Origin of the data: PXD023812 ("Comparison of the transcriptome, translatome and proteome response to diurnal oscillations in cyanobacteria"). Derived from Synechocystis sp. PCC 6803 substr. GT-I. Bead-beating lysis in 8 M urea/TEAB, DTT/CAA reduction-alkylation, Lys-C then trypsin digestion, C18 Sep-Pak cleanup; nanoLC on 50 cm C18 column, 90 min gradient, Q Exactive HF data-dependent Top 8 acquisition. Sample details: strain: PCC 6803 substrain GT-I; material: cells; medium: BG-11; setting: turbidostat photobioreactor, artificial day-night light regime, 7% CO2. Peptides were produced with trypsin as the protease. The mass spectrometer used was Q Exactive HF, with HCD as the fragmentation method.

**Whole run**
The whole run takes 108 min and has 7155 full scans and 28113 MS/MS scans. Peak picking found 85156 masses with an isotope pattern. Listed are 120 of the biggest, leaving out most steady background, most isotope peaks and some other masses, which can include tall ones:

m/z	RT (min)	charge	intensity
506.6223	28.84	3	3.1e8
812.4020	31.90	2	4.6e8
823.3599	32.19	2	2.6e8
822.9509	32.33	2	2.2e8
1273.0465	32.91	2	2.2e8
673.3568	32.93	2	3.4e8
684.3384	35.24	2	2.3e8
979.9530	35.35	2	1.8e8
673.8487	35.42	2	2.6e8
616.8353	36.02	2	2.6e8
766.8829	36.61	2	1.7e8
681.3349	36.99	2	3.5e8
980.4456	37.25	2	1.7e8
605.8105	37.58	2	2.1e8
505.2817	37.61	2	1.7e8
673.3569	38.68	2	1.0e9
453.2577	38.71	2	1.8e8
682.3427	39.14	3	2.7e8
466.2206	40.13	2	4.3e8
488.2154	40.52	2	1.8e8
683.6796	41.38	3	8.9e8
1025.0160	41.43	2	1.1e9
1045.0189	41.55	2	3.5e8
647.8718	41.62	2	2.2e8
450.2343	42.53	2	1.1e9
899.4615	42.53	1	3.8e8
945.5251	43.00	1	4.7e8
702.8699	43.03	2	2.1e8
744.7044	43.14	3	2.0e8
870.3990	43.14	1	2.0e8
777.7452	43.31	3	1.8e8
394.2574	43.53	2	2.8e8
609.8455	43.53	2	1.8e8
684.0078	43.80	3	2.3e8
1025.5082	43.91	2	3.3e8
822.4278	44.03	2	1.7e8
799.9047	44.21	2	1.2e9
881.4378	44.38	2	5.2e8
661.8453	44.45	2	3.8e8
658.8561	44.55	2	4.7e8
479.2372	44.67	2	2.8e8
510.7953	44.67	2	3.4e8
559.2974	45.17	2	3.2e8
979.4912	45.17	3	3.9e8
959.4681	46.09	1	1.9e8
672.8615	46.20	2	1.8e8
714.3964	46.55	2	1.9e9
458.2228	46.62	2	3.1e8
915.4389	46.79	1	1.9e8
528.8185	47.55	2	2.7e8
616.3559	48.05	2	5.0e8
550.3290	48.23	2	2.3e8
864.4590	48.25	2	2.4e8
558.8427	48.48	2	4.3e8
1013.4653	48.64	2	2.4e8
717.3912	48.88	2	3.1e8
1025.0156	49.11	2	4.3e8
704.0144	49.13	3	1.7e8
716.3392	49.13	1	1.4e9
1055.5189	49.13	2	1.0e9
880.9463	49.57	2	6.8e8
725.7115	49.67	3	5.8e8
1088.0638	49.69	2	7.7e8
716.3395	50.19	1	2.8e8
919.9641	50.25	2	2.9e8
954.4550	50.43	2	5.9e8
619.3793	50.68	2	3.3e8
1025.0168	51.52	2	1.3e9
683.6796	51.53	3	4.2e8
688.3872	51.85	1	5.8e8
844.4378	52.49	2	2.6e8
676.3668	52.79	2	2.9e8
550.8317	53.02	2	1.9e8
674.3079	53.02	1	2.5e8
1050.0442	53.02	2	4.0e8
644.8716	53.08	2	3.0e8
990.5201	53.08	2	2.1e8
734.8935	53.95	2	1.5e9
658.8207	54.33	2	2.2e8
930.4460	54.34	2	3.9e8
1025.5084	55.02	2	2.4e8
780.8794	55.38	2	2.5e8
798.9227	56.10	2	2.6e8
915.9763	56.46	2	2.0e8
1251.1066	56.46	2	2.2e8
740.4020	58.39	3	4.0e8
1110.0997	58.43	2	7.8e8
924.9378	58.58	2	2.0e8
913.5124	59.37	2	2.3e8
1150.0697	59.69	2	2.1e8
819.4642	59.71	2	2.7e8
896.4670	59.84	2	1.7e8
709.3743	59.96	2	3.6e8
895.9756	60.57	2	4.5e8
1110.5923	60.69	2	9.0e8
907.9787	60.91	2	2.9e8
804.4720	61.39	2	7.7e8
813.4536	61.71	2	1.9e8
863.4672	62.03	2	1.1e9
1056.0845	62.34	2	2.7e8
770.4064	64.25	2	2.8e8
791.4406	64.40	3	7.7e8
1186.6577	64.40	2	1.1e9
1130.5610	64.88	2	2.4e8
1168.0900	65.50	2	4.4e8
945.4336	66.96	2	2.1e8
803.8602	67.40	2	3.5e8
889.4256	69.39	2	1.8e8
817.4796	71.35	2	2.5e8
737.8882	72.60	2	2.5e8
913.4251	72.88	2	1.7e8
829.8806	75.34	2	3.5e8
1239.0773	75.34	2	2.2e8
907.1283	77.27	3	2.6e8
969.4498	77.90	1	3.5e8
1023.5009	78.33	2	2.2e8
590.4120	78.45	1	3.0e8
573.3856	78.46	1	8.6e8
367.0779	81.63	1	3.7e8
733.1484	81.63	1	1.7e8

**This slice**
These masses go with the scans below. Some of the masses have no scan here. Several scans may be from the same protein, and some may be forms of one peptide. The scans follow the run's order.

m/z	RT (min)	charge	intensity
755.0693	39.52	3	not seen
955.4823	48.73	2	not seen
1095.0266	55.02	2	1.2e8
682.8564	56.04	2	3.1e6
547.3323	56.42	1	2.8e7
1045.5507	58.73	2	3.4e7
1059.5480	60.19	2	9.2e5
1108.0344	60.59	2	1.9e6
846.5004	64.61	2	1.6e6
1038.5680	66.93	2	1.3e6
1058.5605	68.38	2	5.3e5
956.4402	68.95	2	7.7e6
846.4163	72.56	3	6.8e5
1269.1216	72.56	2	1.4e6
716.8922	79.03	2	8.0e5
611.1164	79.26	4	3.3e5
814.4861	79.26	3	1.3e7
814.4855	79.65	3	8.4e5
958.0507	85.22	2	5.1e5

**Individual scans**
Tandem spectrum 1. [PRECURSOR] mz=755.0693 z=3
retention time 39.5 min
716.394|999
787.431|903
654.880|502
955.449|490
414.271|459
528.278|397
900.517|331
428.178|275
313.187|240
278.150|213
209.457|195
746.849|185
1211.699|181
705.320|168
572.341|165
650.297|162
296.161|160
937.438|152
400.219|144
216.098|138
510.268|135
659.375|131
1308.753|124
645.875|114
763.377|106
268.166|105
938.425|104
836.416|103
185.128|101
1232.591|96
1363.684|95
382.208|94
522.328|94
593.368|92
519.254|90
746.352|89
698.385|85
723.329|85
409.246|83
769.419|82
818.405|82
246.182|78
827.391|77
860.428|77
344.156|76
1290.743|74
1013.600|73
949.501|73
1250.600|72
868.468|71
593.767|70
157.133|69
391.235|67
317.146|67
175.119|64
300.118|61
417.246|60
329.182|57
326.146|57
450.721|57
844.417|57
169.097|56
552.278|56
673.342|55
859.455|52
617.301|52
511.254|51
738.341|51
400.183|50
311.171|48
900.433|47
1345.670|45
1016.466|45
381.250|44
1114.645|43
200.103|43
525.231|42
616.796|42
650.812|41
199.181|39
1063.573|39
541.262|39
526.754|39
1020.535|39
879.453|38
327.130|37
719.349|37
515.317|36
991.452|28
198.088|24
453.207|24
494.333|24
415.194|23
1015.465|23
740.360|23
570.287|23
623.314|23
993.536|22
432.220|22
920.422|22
Explained peaks:
m/z 157.133: a2
m/z 169.097: int PA
m/z 185.128: b2
m/z 198.088: int QS-H2O
m/z 200.103: int AQ
m/z 216.098: int QS
m/z 246.182: y2
m/z 268.166: int PAV
m/z 296.161: b3-NH3
m/z 300.118: int PSD
m/z 313.187: b3
m/z 326.146: int QSQ-H2O
m/z 329.182: int IAGS
m/z 344.156: int QSQ
m/z 382.208: b4-H2O
m/z 400.183: int SQPS
m/z 400.219: b4
m/z 409.246: int PPTL
m/z 414.271: y4
m/z 415.194: int AQSQ
m/z 428.178: int QPSD
m/z 510.268: b5-H2O
m/z 511.254: b5-NH3
m/z 515.317: y5
m/z 522.328: int PPTLI
m/z 525.231: int PSDQP
m/z 528.278: b5
m/z 572.341: y6
m/z 593.368: int PPTLIA
m/z 645.875: y14-H2O++
m/z 654.880: y14++
m/z 659.375: y7
m/z 698.385: y8-H2O
m/z 716.394: y8
m/z 769.419: y9-H2O
m/z 787.431: y9
m/z 827.391: b8
m/z 859.455: y18-H2O++
m/z 868.468: y18++
m/z 900.517: y10
m/z 937.438: b9-H2O
m/z 938.425: b9-NH3
m/z 955.449: b9
m/z 1013.600: y11
m/z 1114.645: y12
m/z 1211.699: y13
m/z 1232.591: b12-H2O
m/z 1250.600: b12
m/z 1290.743: y14-H2O
m/z 1308.753: y14
m/z 1345.670: b13-H2O
m/z 1363.684: b13
Call: LAQSQPSDQPPTLIAGSGTPAVK, very high, 99%
Source protein: DNA ligase (lig, P73196)

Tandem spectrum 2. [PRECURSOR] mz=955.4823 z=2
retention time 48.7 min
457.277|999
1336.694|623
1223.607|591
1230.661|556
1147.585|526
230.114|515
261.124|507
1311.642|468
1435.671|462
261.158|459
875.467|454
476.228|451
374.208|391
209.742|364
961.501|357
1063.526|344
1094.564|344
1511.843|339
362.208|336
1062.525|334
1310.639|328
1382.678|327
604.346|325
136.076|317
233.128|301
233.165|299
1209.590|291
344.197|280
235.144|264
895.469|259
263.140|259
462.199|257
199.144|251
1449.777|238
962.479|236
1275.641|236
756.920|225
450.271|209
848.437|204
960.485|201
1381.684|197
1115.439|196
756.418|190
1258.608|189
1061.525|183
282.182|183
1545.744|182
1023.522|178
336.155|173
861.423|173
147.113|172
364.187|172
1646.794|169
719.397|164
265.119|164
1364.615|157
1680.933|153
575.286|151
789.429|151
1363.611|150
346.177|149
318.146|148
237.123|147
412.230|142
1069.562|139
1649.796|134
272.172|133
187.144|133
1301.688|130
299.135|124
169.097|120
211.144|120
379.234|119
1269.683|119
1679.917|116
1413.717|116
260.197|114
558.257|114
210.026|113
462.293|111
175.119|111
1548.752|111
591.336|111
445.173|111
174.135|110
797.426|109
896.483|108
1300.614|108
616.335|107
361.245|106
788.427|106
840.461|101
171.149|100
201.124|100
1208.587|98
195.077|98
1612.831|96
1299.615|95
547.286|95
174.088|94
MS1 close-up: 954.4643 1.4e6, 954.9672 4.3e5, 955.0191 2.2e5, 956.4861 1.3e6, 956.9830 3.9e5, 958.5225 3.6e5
Explained peaks:
m/z 147.113: y1
m/z 233.165: a2
m/z 260.197: y2
m/z 261.158: b2
m/z 344.197: b3-H2O
m/z 361.245: y3
m/z 362.208: b3
m/z 457.277: b4-H2O
m/z 462.293: y4
m/z 591.336: y5
m/z 719.397: y6
m/z 848.437: y7
m/z 1062.525: b9
m/z 1063.526: b9 isotope
m/z 1147.585: y10
m/z 1258.608: y11-NH3
m/z 1275.641: y11
m/z 1435.671: y12
m/z 1548.752: y13
m/z 1649.796: y14
Call: IFTLC(cam)QGELEQETTLK, very high, 99%
Source protein: ABC transporter (sll1870, P74140)

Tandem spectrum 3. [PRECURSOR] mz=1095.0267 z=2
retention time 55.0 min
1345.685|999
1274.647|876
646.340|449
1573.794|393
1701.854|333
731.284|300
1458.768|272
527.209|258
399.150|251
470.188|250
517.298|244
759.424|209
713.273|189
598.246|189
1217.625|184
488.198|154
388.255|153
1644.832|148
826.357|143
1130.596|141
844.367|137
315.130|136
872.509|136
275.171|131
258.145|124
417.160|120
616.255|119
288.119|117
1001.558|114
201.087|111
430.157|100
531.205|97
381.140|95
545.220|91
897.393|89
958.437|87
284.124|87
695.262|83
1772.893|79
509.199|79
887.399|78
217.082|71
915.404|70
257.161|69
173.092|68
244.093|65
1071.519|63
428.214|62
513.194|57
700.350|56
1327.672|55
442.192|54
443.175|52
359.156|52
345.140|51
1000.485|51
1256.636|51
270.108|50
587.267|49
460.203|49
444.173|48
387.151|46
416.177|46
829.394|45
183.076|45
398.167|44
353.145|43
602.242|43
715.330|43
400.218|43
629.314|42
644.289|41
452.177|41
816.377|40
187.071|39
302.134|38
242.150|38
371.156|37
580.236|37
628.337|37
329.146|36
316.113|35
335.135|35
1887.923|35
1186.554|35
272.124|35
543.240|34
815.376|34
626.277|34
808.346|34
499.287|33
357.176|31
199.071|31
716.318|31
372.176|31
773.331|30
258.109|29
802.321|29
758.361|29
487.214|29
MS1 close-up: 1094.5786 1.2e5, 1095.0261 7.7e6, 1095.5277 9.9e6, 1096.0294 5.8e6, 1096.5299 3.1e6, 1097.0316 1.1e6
Explained peaks:
m/z 173.092: a2
m/z 183.076: b2-H2O
m/z 187.071: int DA
m/z 199.071: int TD-H2O
m/z 201.087: b2
m/z 217.082: int TD
m/z 242.150: int IQ
m/z 244.093: int DAG
m/z 257.161: y2-H2O
m/z 258.145: y2-NH3
m/z 270.108: int ATD-H2O
m/z 275.171: y2
m/z 284.124: b3-H2O
m/z 288.119: int ATD
m/z 302.134: b3
m/z 315.130: int DAGA
m/z 345.140: int TDAG
m/z 357.176: int GADI
m/z 359.156: int ATDA
m/z 372.176: int EEL
m/z 388.255: y3
m/z 399.150: b4-H2O
m/z 417.160: b4
m/z 460.203: a5
m/z 470.188: b5-H2O
m/z 488.198: b5
m/z 499.287: y4-H2O
m/z 517.298: y4
m/z 527.209: b6-H2O
m/z 545.220: b6
m/z 598.246: b7-H2O
m/z 616.255: b7
m/z 629.314: y5-NH3
m/z 646.340: y5
m/z 713.273: b8-H2O
m/z 731.284: b8
m/z 759.424: y6
m/z 816.377: a9
m/z 826.357: b9-H2O
m/z 844.367: b9
m/z 872.509: y7
m/z 897.393: b10-H2O
m/z 915.404: b10
m/z 1001.558: y8
m/z 1130.596: y9
m/z 1217.625: y10
m/z 1256.636: y11-H2O
m/z 1274.647: y11
m/z 1327.672: y12-H2O
m/z 1345.685: y12
m/z 1458.768: y13
m/z 1573.794: y14
m/z 1644.832: y15
m/z 1701.854: y16
m/z 1772.893: y17
m/z 1887.923: y18
Call: EATDAGADIAGSEELIEEIQK, very high, 99%
Source protein: Large ribosomal subunit protein uL1 (rplA, P36236)

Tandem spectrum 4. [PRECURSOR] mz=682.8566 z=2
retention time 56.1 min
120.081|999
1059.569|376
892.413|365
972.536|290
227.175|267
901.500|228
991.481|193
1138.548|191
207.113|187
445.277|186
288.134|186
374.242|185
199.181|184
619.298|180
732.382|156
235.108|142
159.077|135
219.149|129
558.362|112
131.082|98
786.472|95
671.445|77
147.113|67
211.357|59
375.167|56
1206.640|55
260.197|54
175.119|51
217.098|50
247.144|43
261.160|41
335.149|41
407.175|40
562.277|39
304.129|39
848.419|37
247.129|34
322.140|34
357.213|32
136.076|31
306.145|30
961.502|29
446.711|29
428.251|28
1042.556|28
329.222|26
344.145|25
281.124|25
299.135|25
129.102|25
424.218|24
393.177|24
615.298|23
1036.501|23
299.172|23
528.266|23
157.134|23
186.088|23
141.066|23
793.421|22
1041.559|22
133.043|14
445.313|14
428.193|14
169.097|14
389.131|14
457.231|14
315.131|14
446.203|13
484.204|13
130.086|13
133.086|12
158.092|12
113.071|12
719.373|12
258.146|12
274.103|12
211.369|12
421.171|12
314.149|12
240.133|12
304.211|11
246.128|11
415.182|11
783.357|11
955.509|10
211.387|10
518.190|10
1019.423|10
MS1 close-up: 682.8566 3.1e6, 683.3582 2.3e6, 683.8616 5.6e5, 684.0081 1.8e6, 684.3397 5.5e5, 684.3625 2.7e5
Explained peaks:
m/z 120.081: imm F
m/z 129.102: y1-H2O
m/z 130.086: y1-NH3
m/z 131.082: a2
m/z 141.066: b2-H2O
m/z 147.113: y1
m/z 158.092: int AN-CO
m/z 159.077: b2
m/z 186.088: int AN
m/z 199.181: int LL-CO
m/z 207.113: int SF-CO
m/z 217.098: int SF-H2O
m/z 227.175: int LL
m/z 235.108: int SF
m/z 260.197: y2
m/z 274.103: int SAD
m/z 288.134: b3-H2O
m/z 299.172: int LAN
m/z 304.129: int SFS-H2O
m/z 306.145: b3
m/z 322.140: int SFS
m/z 344.145: int DDL
m/z 357.213: y3-NH3
m/z 374.242: y3
m/z 375.167: b4-H2O
m/z 389.131: int SADD
m/z 393.177: b4
m/z 415.182: int ADDL
m/z 421.171: int FSAD
m/z 428.251: y4-NH3
m/z 445.277: y4
m/z 446.203: b5-H2O
m/z 457.231: int DDLL
m/z 558.362: y5
m/z 671.445: y6
m/z 786.472: y7
m/z 901.500: y8
m/z 955.509: y9-NH3
m/z 972.536: y9
m/z 991.481: b10
m/z 1041.559: y10-H2O
m/z 1042.556: y10-H2O isotope
m/z 1059.569: y10
m/z 1206.640: y11
Call: ASFSADDLLANLK, very high, 99%
Source protein: Large ribosomal subunit protein uL1 (rplA, P36236)

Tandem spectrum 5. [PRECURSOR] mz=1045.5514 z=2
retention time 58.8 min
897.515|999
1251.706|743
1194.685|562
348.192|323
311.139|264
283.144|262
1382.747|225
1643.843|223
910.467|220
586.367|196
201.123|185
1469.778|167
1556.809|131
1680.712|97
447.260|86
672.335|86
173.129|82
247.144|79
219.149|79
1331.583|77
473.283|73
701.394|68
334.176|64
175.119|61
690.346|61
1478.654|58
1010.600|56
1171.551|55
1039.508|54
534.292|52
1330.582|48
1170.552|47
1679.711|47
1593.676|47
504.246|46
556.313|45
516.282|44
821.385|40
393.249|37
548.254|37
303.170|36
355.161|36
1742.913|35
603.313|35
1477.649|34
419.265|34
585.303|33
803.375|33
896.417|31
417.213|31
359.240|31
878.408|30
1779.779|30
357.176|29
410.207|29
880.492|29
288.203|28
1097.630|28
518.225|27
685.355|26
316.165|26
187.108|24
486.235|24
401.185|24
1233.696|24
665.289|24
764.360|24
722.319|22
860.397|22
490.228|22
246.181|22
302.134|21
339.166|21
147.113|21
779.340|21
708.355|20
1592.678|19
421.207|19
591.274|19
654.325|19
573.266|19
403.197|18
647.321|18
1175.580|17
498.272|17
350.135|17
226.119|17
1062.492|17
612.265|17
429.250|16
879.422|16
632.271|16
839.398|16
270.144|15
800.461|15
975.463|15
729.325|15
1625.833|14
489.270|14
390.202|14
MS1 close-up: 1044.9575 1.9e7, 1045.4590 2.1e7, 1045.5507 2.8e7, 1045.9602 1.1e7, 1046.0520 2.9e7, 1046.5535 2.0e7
Explained peaks:
m/z 173.129: a2
m/z 175.119: y1
m/z 187.108: int VS
m/z 201.123: b2
m/z 219.149: int VF-CO
m/z 247.144: int VF
m/z 288.203: y2
m/z 316.165: int FVS-H2O
m/z 334.176: int FVS
m/z 348.192: b3
m/z 359.240: y3
m/z 419.265: a4
m/z 421.207: int FVSS
m/z 429.250: b4-H2O
m/z 447.260: b4
m/z 473.283: y4
m/z 516.282: b5-H2O
m/z 534.292: b5
m/z 586.367: y5
m/z 603.313: b6-H2O
m/z 690.346: b7-H2O
m/z 701.394: y6
m/z 708.355: b7
m/z 800.461: y7
m/z 821.385: b8-H2O
m/z 839.398: b8
m/z 878.408: b9-H2O
m/z 880.492: y8-NH3
m/z 896.417: b9
m/z 897.515: y8
m/z 975.463: b10-H2O
m/z 1010.600: y9
m/z 1062.492: b11-H2O
m/z 1097.630: y10
m/z 1175.580: b12-H2O
m/z 1194.685: y11
m/z 1233.696: y12-H2O
m/z 1251.706: y12
m/z 1382.747: y13
m/z 1469.778: y14
m/z 1556.809: y15
m/z 1625.833: y16-H2O
m/z 1643.843: y16
m/z 1742.913: y17
Call: TVFVSSSMGPSIPVDINALR, very high, 99%
Source protein: Large ribosomal subunit protein uL1 (rplA, P36236)
Likely also present: YFVSDFC(cam)MEPQEYFVK, charge 2, m/z 1044.96; its peaks: y1 147.113, y2 246.181, b2 311.139, y3 393.249, b3 410.207, y4 556.313, b5 612.265, y5 685.355, y7 910.467, y8 1039.508, y9 1170.552, y10 1330.582, y11 1477.649, y12 1592.678, y13 1679.711

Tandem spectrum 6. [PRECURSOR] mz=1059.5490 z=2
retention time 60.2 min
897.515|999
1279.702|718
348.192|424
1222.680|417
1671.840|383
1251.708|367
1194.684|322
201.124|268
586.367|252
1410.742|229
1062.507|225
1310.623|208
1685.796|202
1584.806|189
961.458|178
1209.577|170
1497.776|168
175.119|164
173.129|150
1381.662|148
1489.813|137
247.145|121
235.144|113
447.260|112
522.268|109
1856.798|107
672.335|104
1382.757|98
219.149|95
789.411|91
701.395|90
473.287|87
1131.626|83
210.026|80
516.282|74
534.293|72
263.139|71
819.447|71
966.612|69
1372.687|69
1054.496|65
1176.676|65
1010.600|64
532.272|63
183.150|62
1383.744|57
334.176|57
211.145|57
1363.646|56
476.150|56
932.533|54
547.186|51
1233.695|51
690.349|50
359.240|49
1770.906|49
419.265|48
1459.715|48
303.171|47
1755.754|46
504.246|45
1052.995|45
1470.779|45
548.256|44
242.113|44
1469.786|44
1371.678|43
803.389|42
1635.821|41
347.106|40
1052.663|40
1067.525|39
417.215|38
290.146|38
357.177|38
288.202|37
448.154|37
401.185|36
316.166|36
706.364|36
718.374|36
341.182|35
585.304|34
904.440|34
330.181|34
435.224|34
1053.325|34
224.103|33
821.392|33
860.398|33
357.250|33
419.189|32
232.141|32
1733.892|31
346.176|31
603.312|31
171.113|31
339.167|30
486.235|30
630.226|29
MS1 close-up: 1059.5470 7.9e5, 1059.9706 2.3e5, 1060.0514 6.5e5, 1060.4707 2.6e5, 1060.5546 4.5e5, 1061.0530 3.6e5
Compared with scan 5, this peptide measures about 28.00 Da heavier. The peaks in common include that scan's y1, y2, y3, y4, y5, y6, y8 and y9. Shifted by that mass: scan 5's y11 to 1222.680, y12 to 1279.702, y13 to 1410.742, y14 to 1497.776, y15 to 1584.806.
Explained peaks:
m/z 173.129: a2
m/z 175.119: y1
m/z 183.150: int IP-CO
m/z 201.124: b2
m/z 211.145: int IP
m/z 219.149: int VF-CO
m/z 247.145: int VF
m/z 288.202: y2
m/z 316.166: int FVS-H2O
m/z 330.181: b3-H2O
m/z 334.176: int FVS
m/z 348.192: b3
m/z 359.240: y3
m/z 419.265: a4
m/z 447.260: b4
m/z 473.287: y4
m/z 516.282: b5-H2O
m/z 534.293: b5
m/z 586.367: y5
m/z 603.312: b6-H2O
m/z 690.349: b7-H2O
m/z 701.395: y6
m/z 821.392: b8-H2O
m/z 897.515: y8
m/z 1010.600: y9
m/z 1222.680: y11
m/z 1279.702: y12
m/z 1410.742: y13
m/z 1497.776: y14
m/z 1584.806: y15
m/z 1671.840: y16
m/z 1770.906: y17
Call: TVFVSSSMGPS(fo)IPVDINALR, moderate, 80%
Source protein: Large ribosomal subunit protein uL1 (rplA, P36236), if the peptide is right

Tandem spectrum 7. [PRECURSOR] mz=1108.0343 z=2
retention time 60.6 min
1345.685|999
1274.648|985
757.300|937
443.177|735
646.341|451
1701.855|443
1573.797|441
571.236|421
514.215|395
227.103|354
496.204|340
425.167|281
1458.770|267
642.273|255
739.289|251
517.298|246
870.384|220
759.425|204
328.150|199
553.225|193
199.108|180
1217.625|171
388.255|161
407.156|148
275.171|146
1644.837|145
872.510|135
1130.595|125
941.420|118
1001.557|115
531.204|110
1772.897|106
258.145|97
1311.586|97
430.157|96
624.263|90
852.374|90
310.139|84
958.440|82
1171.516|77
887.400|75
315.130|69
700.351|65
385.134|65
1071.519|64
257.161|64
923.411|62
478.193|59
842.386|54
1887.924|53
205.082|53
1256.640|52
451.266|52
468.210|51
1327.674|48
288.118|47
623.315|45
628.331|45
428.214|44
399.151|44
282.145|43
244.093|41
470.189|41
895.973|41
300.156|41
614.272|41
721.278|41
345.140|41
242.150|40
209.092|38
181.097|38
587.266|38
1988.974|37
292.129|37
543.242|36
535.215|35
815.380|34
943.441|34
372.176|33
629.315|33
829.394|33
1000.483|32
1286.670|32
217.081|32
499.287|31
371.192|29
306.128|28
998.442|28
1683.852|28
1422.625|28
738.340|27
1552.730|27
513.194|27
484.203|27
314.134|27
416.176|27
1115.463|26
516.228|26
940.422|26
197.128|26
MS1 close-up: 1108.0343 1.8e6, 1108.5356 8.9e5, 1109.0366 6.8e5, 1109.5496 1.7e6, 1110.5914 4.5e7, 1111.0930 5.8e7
Relative to scan 3, this peptide measures about 26.02 Da heavier. Shared peaks include that scan's y11, y12, y13, y14, y15, y16, y17 and y18. Moved by the same mass: scan 3's b2 to 227.103, b3 to 328.150, b4 to 443.177, b5 to 514.215, b6 to 571.236.
Explained peaks:
m/z 199.108: a2
m/z 209.092: b2-H2O
m/z 217.081: int TD
m/z 227.103: b2
m/z 242.150: int IQ
m/z 244.093: int DAG
m/z 257.161: y2-H2O
m/z 258.145: y2-NH3
m/z 275.171: y2
m/z 288.118: int ATD
m/z 300.156: a3
m/z 310.139: b3-H2O
m/z 315.130: int DAGA
m/z 328.150: b3
m/z 345.140: int TDAG
m/z 371.192: int EIQ
m/z 372.176: int EEL
m/z 388.255: y3
m/z 425.167: b4-H2O
m/z 443.177: b4
m/z 496.204: b5-H2O
m/z 499.287: y4-H2O
m/z 514.215: b5
m/z 517.298: y4
m/z 543.242: a6
m/z 553.225: b6-H2O
m/z 571.236: b6
m/z 624.263: b7-H2O
m/z 628.331: y5-H2O
m/z 629.315: y5-NH3
m/z 642.273: b7
m/z 646.341: y5
m/z 739.289: b8-H2O
m/z 757.300: b8
m/z 759.425: y6
m/z 842.386: a9
m/z 852.374: b9-H2O
m/z 870.384: b9
m/z 872.510: y7
m/z 923.411: b10-H2O
m/z 941.420: b10
m/z 998.442: b11
m/z 1001.557: y8
m/z 1130.595: y9
m/z 1217.625: y10
m/z 1256.640: y11-H2O
m/z 1274.648: y11
m/z 1327.674: y12-H2O
m/z 1345.685: y12
m/z 1458.770: y13
m/z 1573.797: y14
m/z 1644.837: y15
m/z 1683.852: y16-H2O
m/z 1701.855: y16
m/z 1772.897: y17
m/z 1887.924: y18
m/z 1988.974: y19
Call: (+26)-EATDAGADIAGSEELIEEIQK, high, 90%
Source protein: Large ribosomal subunit protein uL1 (rplA, P36236)

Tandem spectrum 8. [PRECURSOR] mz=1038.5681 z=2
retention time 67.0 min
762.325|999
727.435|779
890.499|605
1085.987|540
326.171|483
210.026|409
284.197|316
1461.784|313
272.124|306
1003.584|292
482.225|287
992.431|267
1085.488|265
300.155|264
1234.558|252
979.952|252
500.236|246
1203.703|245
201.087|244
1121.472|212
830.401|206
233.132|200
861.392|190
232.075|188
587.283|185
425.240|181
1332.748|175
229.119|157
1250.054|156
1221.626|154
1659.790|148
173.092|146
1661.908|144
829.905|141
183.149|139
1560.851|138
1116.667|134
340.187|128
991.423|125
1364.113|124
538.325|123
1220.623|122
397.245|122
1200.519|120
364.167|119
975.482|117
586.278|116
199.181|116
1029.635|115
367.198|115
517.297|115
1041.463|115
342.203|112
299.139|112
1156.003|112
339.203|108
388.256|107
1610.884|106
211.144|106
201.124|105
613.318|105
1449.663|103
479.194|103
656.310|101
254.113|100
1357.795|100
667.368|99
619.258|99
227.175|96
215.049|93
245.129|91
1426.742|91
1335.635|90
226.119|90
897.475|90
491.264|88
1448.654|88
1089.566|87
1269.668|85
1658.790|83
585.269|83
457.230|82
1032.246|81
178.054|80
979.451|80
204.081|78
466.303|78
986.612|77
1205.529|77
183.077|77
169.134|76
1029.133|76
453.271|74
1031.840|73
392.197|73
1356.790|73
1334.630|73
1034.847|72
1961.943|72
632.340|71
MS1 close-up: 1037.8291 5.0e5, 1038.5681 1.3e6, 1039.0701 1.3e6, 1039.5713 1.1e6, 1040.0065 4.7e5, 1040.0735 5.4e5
Explained peaks:
m/z 199.181: a2
m/z 227.175: b2
m/z 284.197: b3
m/z 340.187: int PLE
m/z 388.256: y3
m/z 453.271: int PLEL
m/z 517.297: y4
m/z 727.435: y6
m/z 890.499: y7
m/z 1003.584: y8
m/z 1116.667: y9
m/z 1203.703: y10
m/z 1332.748: y11
m/z 1461.784: y12
m/z 1560.851: y13
m/z 1661.908: y14
Call: LLGMTVEESLIYPLELQK, very high, 99%
Source protein: ABC transporter (sll1870, P74140)

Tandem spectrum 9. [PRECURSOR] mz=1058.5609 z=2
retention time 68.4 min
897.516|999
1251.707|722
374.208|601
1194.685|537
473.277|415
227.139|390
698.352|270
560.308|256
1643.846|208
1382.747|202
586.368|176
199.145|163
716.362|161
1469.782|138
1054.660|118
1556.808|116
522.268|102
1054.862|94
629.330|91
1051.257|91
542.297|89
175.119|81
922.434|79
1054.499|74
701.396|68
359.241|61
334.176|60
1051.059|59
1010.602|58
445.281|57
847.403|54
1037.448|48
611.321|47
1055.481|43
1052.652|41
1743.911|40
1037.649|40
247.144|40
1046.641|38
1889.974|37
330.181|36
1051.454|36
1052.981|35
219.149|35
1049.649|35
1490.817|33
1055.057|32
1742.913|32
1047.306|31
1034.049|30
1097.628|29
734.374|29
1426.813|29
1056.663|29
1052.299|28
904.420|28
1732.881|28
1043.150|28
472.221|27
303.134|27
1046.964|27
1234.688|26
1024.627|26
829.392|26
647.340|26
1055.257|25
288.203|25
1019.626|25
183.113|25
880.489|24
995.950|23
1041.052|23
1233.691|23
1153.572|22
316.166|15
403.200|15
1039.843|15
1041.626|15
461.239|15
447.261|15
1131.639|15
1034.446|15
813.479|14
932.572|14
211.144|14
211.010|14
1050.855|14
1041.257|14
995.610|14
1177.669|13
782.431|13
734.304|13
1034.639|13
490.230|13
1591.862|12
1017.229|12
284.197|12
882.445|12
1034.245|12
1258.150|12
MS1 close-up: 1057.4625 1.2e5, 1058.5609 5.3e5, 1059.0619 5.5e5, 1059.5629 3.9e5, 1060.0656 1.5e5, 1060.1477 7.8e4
Compared with scan 5, the neutral mass is about 26.02 Da heavier. The peaks in common include that scan's y9, y10, y11, y12, y13, y14, y15 and y17. Shifted by that mass: that scan's b2 to 227.139, b3 to 374.208, b4 to 473.277, b5 to 560.308, b7 to 734.374.
Explained peaks:
m/z 175.119: y1
m/z 199.145: a2
m/z 211.144: int IP
m/z 219.149: int VF-CO
m/z 227.139: b2
m/z 247.144: int VF
m/z 288.203: y2
m/z 316.166: int FVS-H2O
m/z 334.176: int FVS
m/z 359.241: y3
m/z 374.208: b3
m/z 445.281: a4
m/z 473.277: b4
m/z 542.297: b5-H2O
m/z 560.308: b5
m/z 586.368: y5
m/z 629.330: b6-H2O
m/z 647.340: b6
m/z 701.396: y6
m/z 716.362: b7-H2O
m/z 734.374: b7
m/z 847.403: b8-H2O
m/z 880.489: y8-NH3
m/z 897.516: y8
m/z 904.420: b9-H2O
m/z 922.434: b9
m/z 1010.602: y9
m/z 1097.628: y10
m/z 1177.669: y11-NH3
m/z 1194.685: y11
m/z 1233.691: y12-H2O
m/z 1234.688: y12-NH3
m/z 1251.707: y12
m/z 1382.747: y13
m/z 1469.782: y14
m/z 1556.808: y15
m/z 1643.846: b16
m/z 1742.913: y17
m/z 1743.911: y17 isotope
m/z 1889.974: y18
Call: (+26)-TVFVSSSMGPSIPVDINALR, high, 85%
Source protein: Large ribosomal subunit protein uL1 (rplA, P36236)

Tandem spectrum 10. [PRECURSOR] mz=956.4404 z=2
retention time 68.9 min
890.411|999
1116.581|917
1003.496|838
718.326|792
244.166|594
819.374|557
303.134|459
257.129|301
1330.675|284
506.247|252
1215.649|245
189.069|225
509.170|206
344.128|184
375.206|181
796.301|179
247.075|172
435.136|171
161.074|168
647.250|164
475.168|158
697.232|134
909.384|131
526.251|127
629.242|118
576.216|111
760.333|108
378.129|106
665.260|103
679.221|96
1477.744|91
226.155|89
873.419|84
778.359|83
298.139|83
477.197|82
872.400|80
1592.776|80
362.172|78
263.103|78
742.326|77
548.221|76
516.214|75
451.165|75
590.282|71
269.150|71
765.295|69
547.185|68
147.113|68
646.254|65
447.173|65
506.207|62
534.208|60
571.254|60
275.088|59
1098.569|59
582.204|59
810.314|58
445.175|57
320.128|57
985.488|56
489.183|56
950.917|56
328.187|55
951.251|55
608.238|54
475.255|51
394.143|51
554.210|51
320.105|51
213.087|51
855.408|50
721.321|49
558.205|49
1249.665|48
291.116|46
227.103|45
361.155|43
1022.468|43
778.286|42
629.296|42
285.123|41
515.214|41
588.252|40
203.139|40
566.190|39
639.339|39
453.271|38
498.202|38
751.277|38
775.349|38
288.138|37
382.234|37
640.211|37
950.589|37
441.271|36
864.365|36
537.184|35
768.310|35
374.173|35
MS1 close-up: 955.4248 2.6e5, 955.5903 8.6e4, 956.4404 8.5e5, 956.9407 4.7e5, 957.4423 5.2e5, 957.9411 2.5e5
Explained peaks:
m/z 147.113: y1
m/z 161.074: a2
m/z 189.069: b2
m/z 213.087: int PD
m/z 226.155: y2-H2O
m/z 244.166: y2
m/z 247.075: int MD
m/z 263.103: int DF
m/z 328.187: int DVL
m/z 344.128: int PDM
m/z 362.172: int FDV
m/z 375.206: y3
m/z 378.129: int DFD
m/z 394.143: int MDF
m/z 435.136: b4
m/z 441.271: int DVLI
m/z 445.175: int TPDM
m/z 475.168: int PDMM
m/z 475.255: int FDVL
m/z 477.197: int DFDV
m/z 506.247: y4
m/z 509.170: int MDFD
m/z 554.210: a5
m/z 582.204: b5
m/z 679.221: b6-H2O
m/z 697.232: b6
m/z 718.326: y6
m/z 768.310: a7
m/z 778.286: b7-H2O
m/z 796.301: b7
m/z 819.374: y7
m/z 872.400: y8-H2O
m/z 890.411: y8
m/z 909.384: b8
m/z 985.488: y9-H2O
m/z 1003.496: y9
m/z 1022.468: b9
m/z 1098.569: y10-H2O
m/z 1116.581: y10
m/z 1215.649: y11
m/z 1330.675: y12
m/z 1477.744: y13
m/z 1592.776: y14
Call: GMMDFDVLIATPDMMPK, very high, 99%
Source protein: Large ribosomal subunit protein uL1 (rplA, P36236)

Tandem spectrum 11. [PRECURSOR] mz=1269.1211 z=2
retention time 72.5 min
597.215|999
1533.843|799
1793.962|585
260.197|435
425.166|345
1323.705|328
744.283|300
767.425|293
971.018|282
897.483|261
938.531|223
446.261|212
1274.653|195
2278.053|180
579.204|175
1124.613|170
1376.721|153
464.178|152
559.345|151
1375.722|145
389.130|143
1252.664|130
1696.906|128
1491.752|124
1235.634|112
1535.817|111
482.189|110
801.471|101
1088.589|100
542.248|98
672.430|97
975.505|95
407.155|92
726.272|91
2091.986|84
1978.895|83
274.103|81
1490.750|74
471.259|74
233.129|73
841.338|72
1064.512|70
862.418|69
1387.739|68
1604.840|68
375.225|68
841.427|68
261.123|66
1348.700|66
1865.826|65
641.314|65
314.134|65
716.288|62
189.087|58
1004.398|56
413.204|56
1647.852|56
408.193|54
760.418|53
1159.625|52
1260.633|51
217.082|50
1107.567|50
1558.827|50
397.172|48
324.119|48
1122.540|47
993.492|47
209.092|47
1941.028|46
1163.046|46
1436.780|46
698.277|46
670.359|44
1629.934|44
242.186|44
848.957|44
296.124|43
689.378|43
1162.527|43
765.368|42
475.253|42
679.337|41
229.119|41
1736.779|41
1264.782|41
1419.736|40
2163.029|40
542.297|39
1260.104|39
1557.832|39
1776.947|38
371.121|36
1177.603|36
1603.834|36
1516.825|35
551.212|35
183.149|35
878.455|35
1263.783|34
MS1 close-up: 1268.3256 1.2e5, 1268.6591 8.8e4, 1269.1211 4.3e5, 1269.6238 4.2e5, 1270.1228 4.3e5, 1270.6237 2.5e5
Explained peaks:
m/z 189.087: int DT-CO
m/z 209.092: b2
m/z 217.082: int DT
m/z 229.119: int DI
m/z 233.129: int PY-CO
m/z 242.186: y2-H2O
m/z 260.197: y2
m/z 261.123: int PY
m/z 274.103: int DTG
m/z 296.124: a3
m/z 314.134: int PDT
m/z 324.119: b3
m/z 375.225: y3
m/z 389.130: int DTGD
m/z 397.172: a4
m/z 407.155: b4-H2O
m/z 408.193: int FPY
m/z 425.166: b4
m/z 446.261: y4
m/z 464.178: b5-H2O
m/z 471.259: int PYPI
m/z 482.189: b5
m/z 542.297: int PYPIA
m/z 559.345: y5
m/z 579.204: b6-H2O
m/z 597.215: b6
m/z 670.359: int PYPIAQ
m/z 672.430: y6
m/z 716.288: a7
m/z 726.272: b7-H2O
m/z 744.283: b7
m/z 767.425: y13++
m/z 801.471: y7
m/z 841.338: b8
m/z 848.957: y14++
m/z 897.483: y15++
m/z 938.531: y8
m/z 971.018: y16++
m/z 1004.398: b9
m/z 1107.567: y19++
m/z 1124.613: y9
m/z 1235.634: y10-NH3
m/z 1252.664: y10
m/z 1323.705: y11
m/z 1436.780: y12
m/z 1516.825: y13-NH3
m/z 1533.843: y13
m/z 1696.906: y14
m/z 1736.779: b15
m/z 1776.947: y15-NH3
m/z 1793.962: y15
m/z 1865.826: b16
m/z 1941.028: y16
m/z 1978.895: b17
m/z 2091.986: b18
m/z 2163.029: b19
m/z 2278.053: b20
Call: (pyro)-QPDTGDFPYPIAQWHEIIADIK, very high, 99%
Source protein: Slr0606 protein (slr0606, P74753)

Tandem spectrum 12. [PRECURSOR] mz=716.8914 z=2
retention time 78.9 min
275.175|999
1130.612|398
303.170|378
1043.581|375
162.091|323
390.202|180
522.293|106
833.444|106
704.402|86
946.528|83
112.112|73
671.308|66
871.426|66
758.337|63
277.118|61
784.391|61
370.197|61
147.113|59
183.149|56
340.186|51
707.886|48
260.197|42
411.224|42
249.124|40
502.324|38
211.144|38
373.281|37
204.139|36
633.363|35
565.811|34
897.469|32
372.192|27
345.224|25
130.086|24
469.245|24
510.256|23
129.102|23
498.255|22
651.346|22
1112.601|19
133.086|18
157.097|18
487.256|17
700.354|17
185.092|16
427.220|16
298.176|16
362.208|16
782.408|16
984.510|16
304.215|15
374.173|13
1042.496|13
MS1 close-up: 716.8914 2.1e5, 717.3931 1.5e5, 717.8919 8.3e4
Explained peaks:
m/z 112.112: a1
m/z 129.102: y1-H2O
m/z 130.086: y1-NH3
m/z 147.113: y1
m/z 157.097: int SP-CO
m/z 183.149: int PL-CO
m/z 185.092: int SP
m/z 211.144: int PL
m/z 260.197: y2
m/z 275.175: a2
m/z 298.176: int SPL
m/z 303.170: b2
m/z 340.186: int PLE
m/z 362.208: a3
m/z 372.192: b3-H2O
m/z 373.281: y3
m/z 374.173: int MEL
m/z 390.202: b3
m/z 411.224: int PLEA
m/z 427.220: int SPLE
m/z 469.245: b4-H2O
m/z 487.256: b4
m/z 502.324: y4
m/z 522.293: y9++
m/z 565.811: y10++
m/z 633.363: y5
m/z 671.308: int PLEAME
m/z 704.402: y6
m/z 707.886: parent-H2O++
m/z 782.408: b7-H2O
m/z 833.444: y7
m/z 946.528: y8
m/z 1042.496: b9-H2O
m/z 1043.581: y9
m/z 1112.601: y10-H2O
m/z 1130.612: y10
Call: (+26)-LYSPLEAMELLK, moderate, 65%
Source protein: Large ribosomal subunit protein uL1 (rplA, P36236), if the peptide is right

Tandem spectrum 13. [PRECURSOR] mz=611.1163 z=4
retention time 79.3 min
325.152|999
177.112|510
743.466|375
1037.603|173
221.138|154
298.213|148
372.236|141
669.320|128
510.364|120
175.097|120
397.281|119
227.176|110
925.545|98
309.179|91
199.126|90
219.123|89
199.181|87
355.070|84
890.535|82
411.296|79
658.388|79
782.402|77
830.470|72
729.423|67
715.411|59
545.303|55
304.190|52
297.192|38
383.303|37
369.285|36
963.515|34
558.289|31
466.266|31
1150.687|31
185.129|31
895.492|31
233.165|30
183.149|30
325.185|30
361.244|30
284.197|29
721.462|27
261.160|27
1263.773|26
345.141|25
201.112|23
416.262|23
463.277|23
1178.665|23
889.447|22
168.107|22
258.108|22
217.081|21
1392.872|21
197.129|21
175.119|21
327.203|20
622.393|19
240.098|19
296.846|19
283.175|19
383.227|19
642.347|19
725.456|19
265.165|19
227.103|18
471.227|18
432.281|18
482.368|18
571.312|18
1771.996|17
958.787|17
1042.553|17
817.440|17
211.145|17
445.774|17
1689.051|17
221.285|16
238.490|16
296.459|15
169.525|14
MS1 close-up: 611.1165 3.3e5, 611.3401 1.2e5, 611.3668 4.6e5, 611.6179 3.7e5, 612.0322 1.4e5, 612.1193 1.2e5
Explained peaks:
m/z 199.181: a2
m/z 227.176: b2
m/z 284.197: int ALV
m/z 298.213: b3
m/z 325.185: int PGGI
m/z 345.141: int SEQ
m/z 361.244: y3
m/z 372.236: y7++
m/z 383.227: int PTIA
m/z 383.303: a4
m/z 397.281: int LALV
m/z 411.296: b4
m/z 432.281: y4
m/z 445.774: y8++
m/z 482.368: a5
m/z 510.364: b5
m/z 721.462: b8
m/z 725.456: y7-H2O
m/z 743.466: y7
m/z 890.535: y8
m/z 1037.603: y9
m/z 1150.687: y10
m/z 1263.773: y11
Call: ILALVPGGISEQILFFPTIATLK, very high, 99%
Source protein: Slr0606 protein (slr0606, P74753)

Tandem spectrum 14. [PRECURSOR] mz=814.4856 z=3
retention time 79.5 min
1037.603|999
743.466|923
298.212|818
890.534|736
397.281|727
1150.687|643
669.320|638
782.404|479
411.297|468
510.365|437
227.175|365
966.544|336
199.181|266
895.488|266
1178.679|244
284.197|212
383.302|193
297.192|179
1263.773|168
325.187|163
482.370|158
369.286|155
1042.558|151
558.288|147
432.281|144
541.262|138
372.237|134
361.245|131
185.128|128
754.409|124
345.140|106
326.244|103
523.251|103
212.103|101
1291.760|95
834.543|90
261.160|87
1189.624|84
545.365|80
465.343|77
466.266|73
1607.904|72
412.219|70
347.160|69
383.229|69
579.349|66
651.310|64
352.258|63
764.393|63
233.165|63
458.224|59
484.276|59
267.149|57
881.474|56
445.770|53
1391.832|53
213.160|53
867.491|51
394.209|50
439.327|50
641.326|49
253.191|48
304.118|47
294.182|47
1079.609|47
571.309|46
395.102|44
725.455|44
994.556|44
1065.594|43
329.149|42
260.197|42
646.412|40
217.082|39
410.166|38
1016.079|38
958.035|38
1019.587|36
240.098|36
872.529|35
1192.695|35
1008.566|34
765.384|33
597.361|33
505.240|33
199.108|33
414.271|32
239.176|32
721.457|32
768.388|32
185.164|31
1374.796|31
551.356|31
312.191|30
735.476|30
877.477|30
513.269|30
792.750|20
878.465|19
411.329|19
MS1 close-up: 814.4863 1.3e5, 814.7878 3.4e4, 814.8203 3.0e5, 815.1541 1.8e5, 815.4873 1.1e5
The same neutral mass as scan 13, at another charge and at about the same time. Shared peaks include scan 13's y4, y7, y7++, y8, y8++, y9, y10 and y11.
Explained peaks:
m/z 185.128: int LA
m/z 185.164: int LV-CO
m/z 199.108: int PT
m/z 199.181: a2
m/z 212.103: int PGG
m/z 213.160: int LV
m/z 217.082: int SE
m/z 227.175: b2
m/z 233.165: int LF-CO
m/z 260.197: y2
m/z 261.160: int LF
m/z 284.197: int ALV
m/z 294.182: int PTI-H2O
m/z 298.212: b3
m/z 312.191: int PTI
m/z 325.187: int PGGI
m/z 345.140: int SEQ
m/z 361.245: y3
m/z 372.237: y7++
m/z 383.229: int PTIA
m/z 383.302: a4
m/z 397.281: int LALV
m/z 411.297: b4
m/z 412.219: int PGGIS
m/z 414.271: y4-H2O
m/z 432.281: y4
m/z 445.770: y8++
m/z 458.224: int ISEQ
m/z 482.370: a5
m/z 484.276: int EQIL
m/z 510.365: b5
m/z 541.262: int PGGISE
m/z 545.365: y5
m/z 597.361: int PTIATL
m/z 646.412: y6
m/z 721.457: b8
m/z 725.455: y7-H2O
m/z 743.466: y7
m/z 834.543: b9
m/z 872.529: y8-H2O
m/z 890.534: y8
m/z 958.035: y18-NH3++
m/z 966.544: y18++
m/z 1016.079: y19++
m/z 1019.587: y9-H2O
m/z 1037.603: y9
m/z 1150.687: y10
m/z 1178.679: b12
m/z 1263.773: y11
m/z 1291.760: b13
m/z 1374.796: y12-NH3
m/z 1391.832: y12
m/z 1607.904: y14
Call: ILALVPGGISEQILFFPTIATLK, very high, 99%
Source protein: Slr0606 protein (slr0606, P74753)

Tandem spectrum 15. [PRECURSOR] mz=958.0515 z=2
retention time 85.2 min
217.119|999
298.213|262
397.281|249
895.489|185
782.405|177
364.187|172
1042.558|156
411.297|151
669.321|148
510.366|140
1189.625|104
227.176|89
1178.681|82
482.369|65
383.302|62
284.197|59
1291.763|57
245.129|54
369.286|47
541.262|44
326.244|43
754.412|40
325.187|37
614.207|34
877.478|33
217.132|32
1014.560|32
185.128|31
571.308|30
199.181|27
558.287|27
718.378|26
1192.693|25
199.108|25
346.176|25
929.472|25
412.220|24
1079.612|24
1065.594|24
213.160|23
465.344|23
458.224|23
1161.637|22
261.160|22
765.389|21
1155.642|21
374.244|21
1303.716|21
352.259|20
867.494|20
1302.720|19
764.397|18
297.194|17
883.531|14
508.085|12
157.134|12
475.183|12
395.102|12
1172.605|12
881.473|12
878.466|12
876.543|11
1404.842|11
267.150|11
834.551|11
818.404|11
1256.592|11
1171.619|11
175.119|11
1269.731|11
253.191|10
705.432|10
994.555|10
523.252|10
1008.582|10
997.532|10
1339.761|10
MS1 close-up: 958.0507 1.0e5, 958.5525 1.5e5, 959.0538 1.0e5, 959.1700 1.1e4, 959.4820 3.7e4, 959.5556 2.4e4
Against scan 14, this peptide measures about 526.35 Da lighter. Shared peaks include that scan's b2, b3, b4, b5, b9, b12 and b13. Shifted by that mass: that scan's y7 to 217.119 (y2 here), y8 to 364.187 (y3 here).
Explained peaks:
m/z 157.134: int LA-CO
m/z 185.128: int LA
m/z 199.108: y2-H2O
m/z 199.181: a2
m/z 213.160: int LV
m/z 217.119: y2
m/z 217.132: int FP-CO
m/z 227.176: b2
m/z 245.129: int FP
m/z 261.160: int LF
m/z 284.197: int ALV
m/z 298.213: b3
m/z 325.187: int PGGI
m/z 346.176: y3-H2O
m/z 364.187: y3
m/z 374.244: int ILF
m/z 383.302: a4
m/z 397.281: int LALV
m/z 411.297: b4
m/z 412.220: int PGGIS
m/z 458.224: int ISEQ
m/z 482.369: a5
m/z 510.366: b5
m/z 541.262: int PGGISE
m/z 834.551: b9
m/z 1178.681: b12
m/z 1291.763: b13
m/z 1404.842: b14
Call: ILALVPGGISEQILFFPT, very high, 99%
Source protein: Slr0606 protein (slr0606, P74753)

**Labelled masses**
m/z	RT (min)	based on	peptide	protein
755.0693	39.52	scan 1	LAQSQPSDQPPTLIAGSGTPAVK	lig
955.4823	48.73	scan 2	IFTLC(cam)QGELEQETTLK	ABC transporter (P74140)
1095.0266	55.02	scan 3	EATDAGADIAGSEELIEEIQK	rplA
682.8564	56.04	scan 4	ASFSADDLLANLK	rplA
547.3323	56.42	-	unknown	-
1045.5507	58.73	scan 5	TVFVSSSMGPSIPVDINALR	rplA
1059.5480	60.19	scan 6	TVFVSSSMGPS(fo)IPVDINALR (uncertain)	rplA, if the peptide is right
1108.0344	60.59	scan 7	(+26)-EATDAGADIAGSEELIEEIQK	rplA
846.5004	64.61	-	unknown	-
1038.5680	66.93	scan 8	LLGMTVEESLIYPLELQK	ABC transporter (P74140)
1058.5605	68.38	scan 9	(+26)-TVFVSSSMGPSIPVDINALR	rplA
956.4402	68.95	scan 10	GMMDFDVLIATPDMMPK	rplA
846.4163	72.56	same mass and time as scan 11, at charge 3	(pyro)-QPDTGDFPYPIAQWHEIIADIK	Slr0606 protein (P74753)
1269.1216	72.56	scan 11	(pyro)-QPDTGDFPYPIAQWHEIIADIK	Slr0606 protein (P74753)
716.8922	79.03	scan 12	(+26)-LYSPLEAMELLK (uncertain)	rplA, if the peptide is right
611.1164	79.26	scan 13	ILALVPGGISEQILFFPTIATLK	Slr0606 protein (P74753)
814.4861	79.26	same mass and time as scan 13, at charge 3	ILALVPGGISEQILFFPTIATLK	Slr0606 protein (P74753)
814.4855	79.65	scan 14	ILALVPGGISEQILFFPTIATLK	Slr0606 protein (P74753)
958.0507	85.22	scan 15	ILALVPGGISEQILFFPT	Slr0606 protein (P74753)

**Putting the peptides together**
- Scans 2 and 8: 2 peptides of ABC transporter (sll1870, P74140). These scans cover residues 91-108 and 209-224 of its 226 residues.
- Scans 3, 4, 5, 7, 9 and 10: 4 peptides of Large ribosomal subunit protein uL1 (rplA, P36236). These scans cover residues 87-124, 179-191 and 212-231 of its 238 residues. Scans 6 and 12 may belong here too.
- Scans 11, 13, 14 and 15: 3 peptides of Slr0606 protein (slr0606, P74753). These scans cover residues 3-25 and 183-204 of its 317 residues.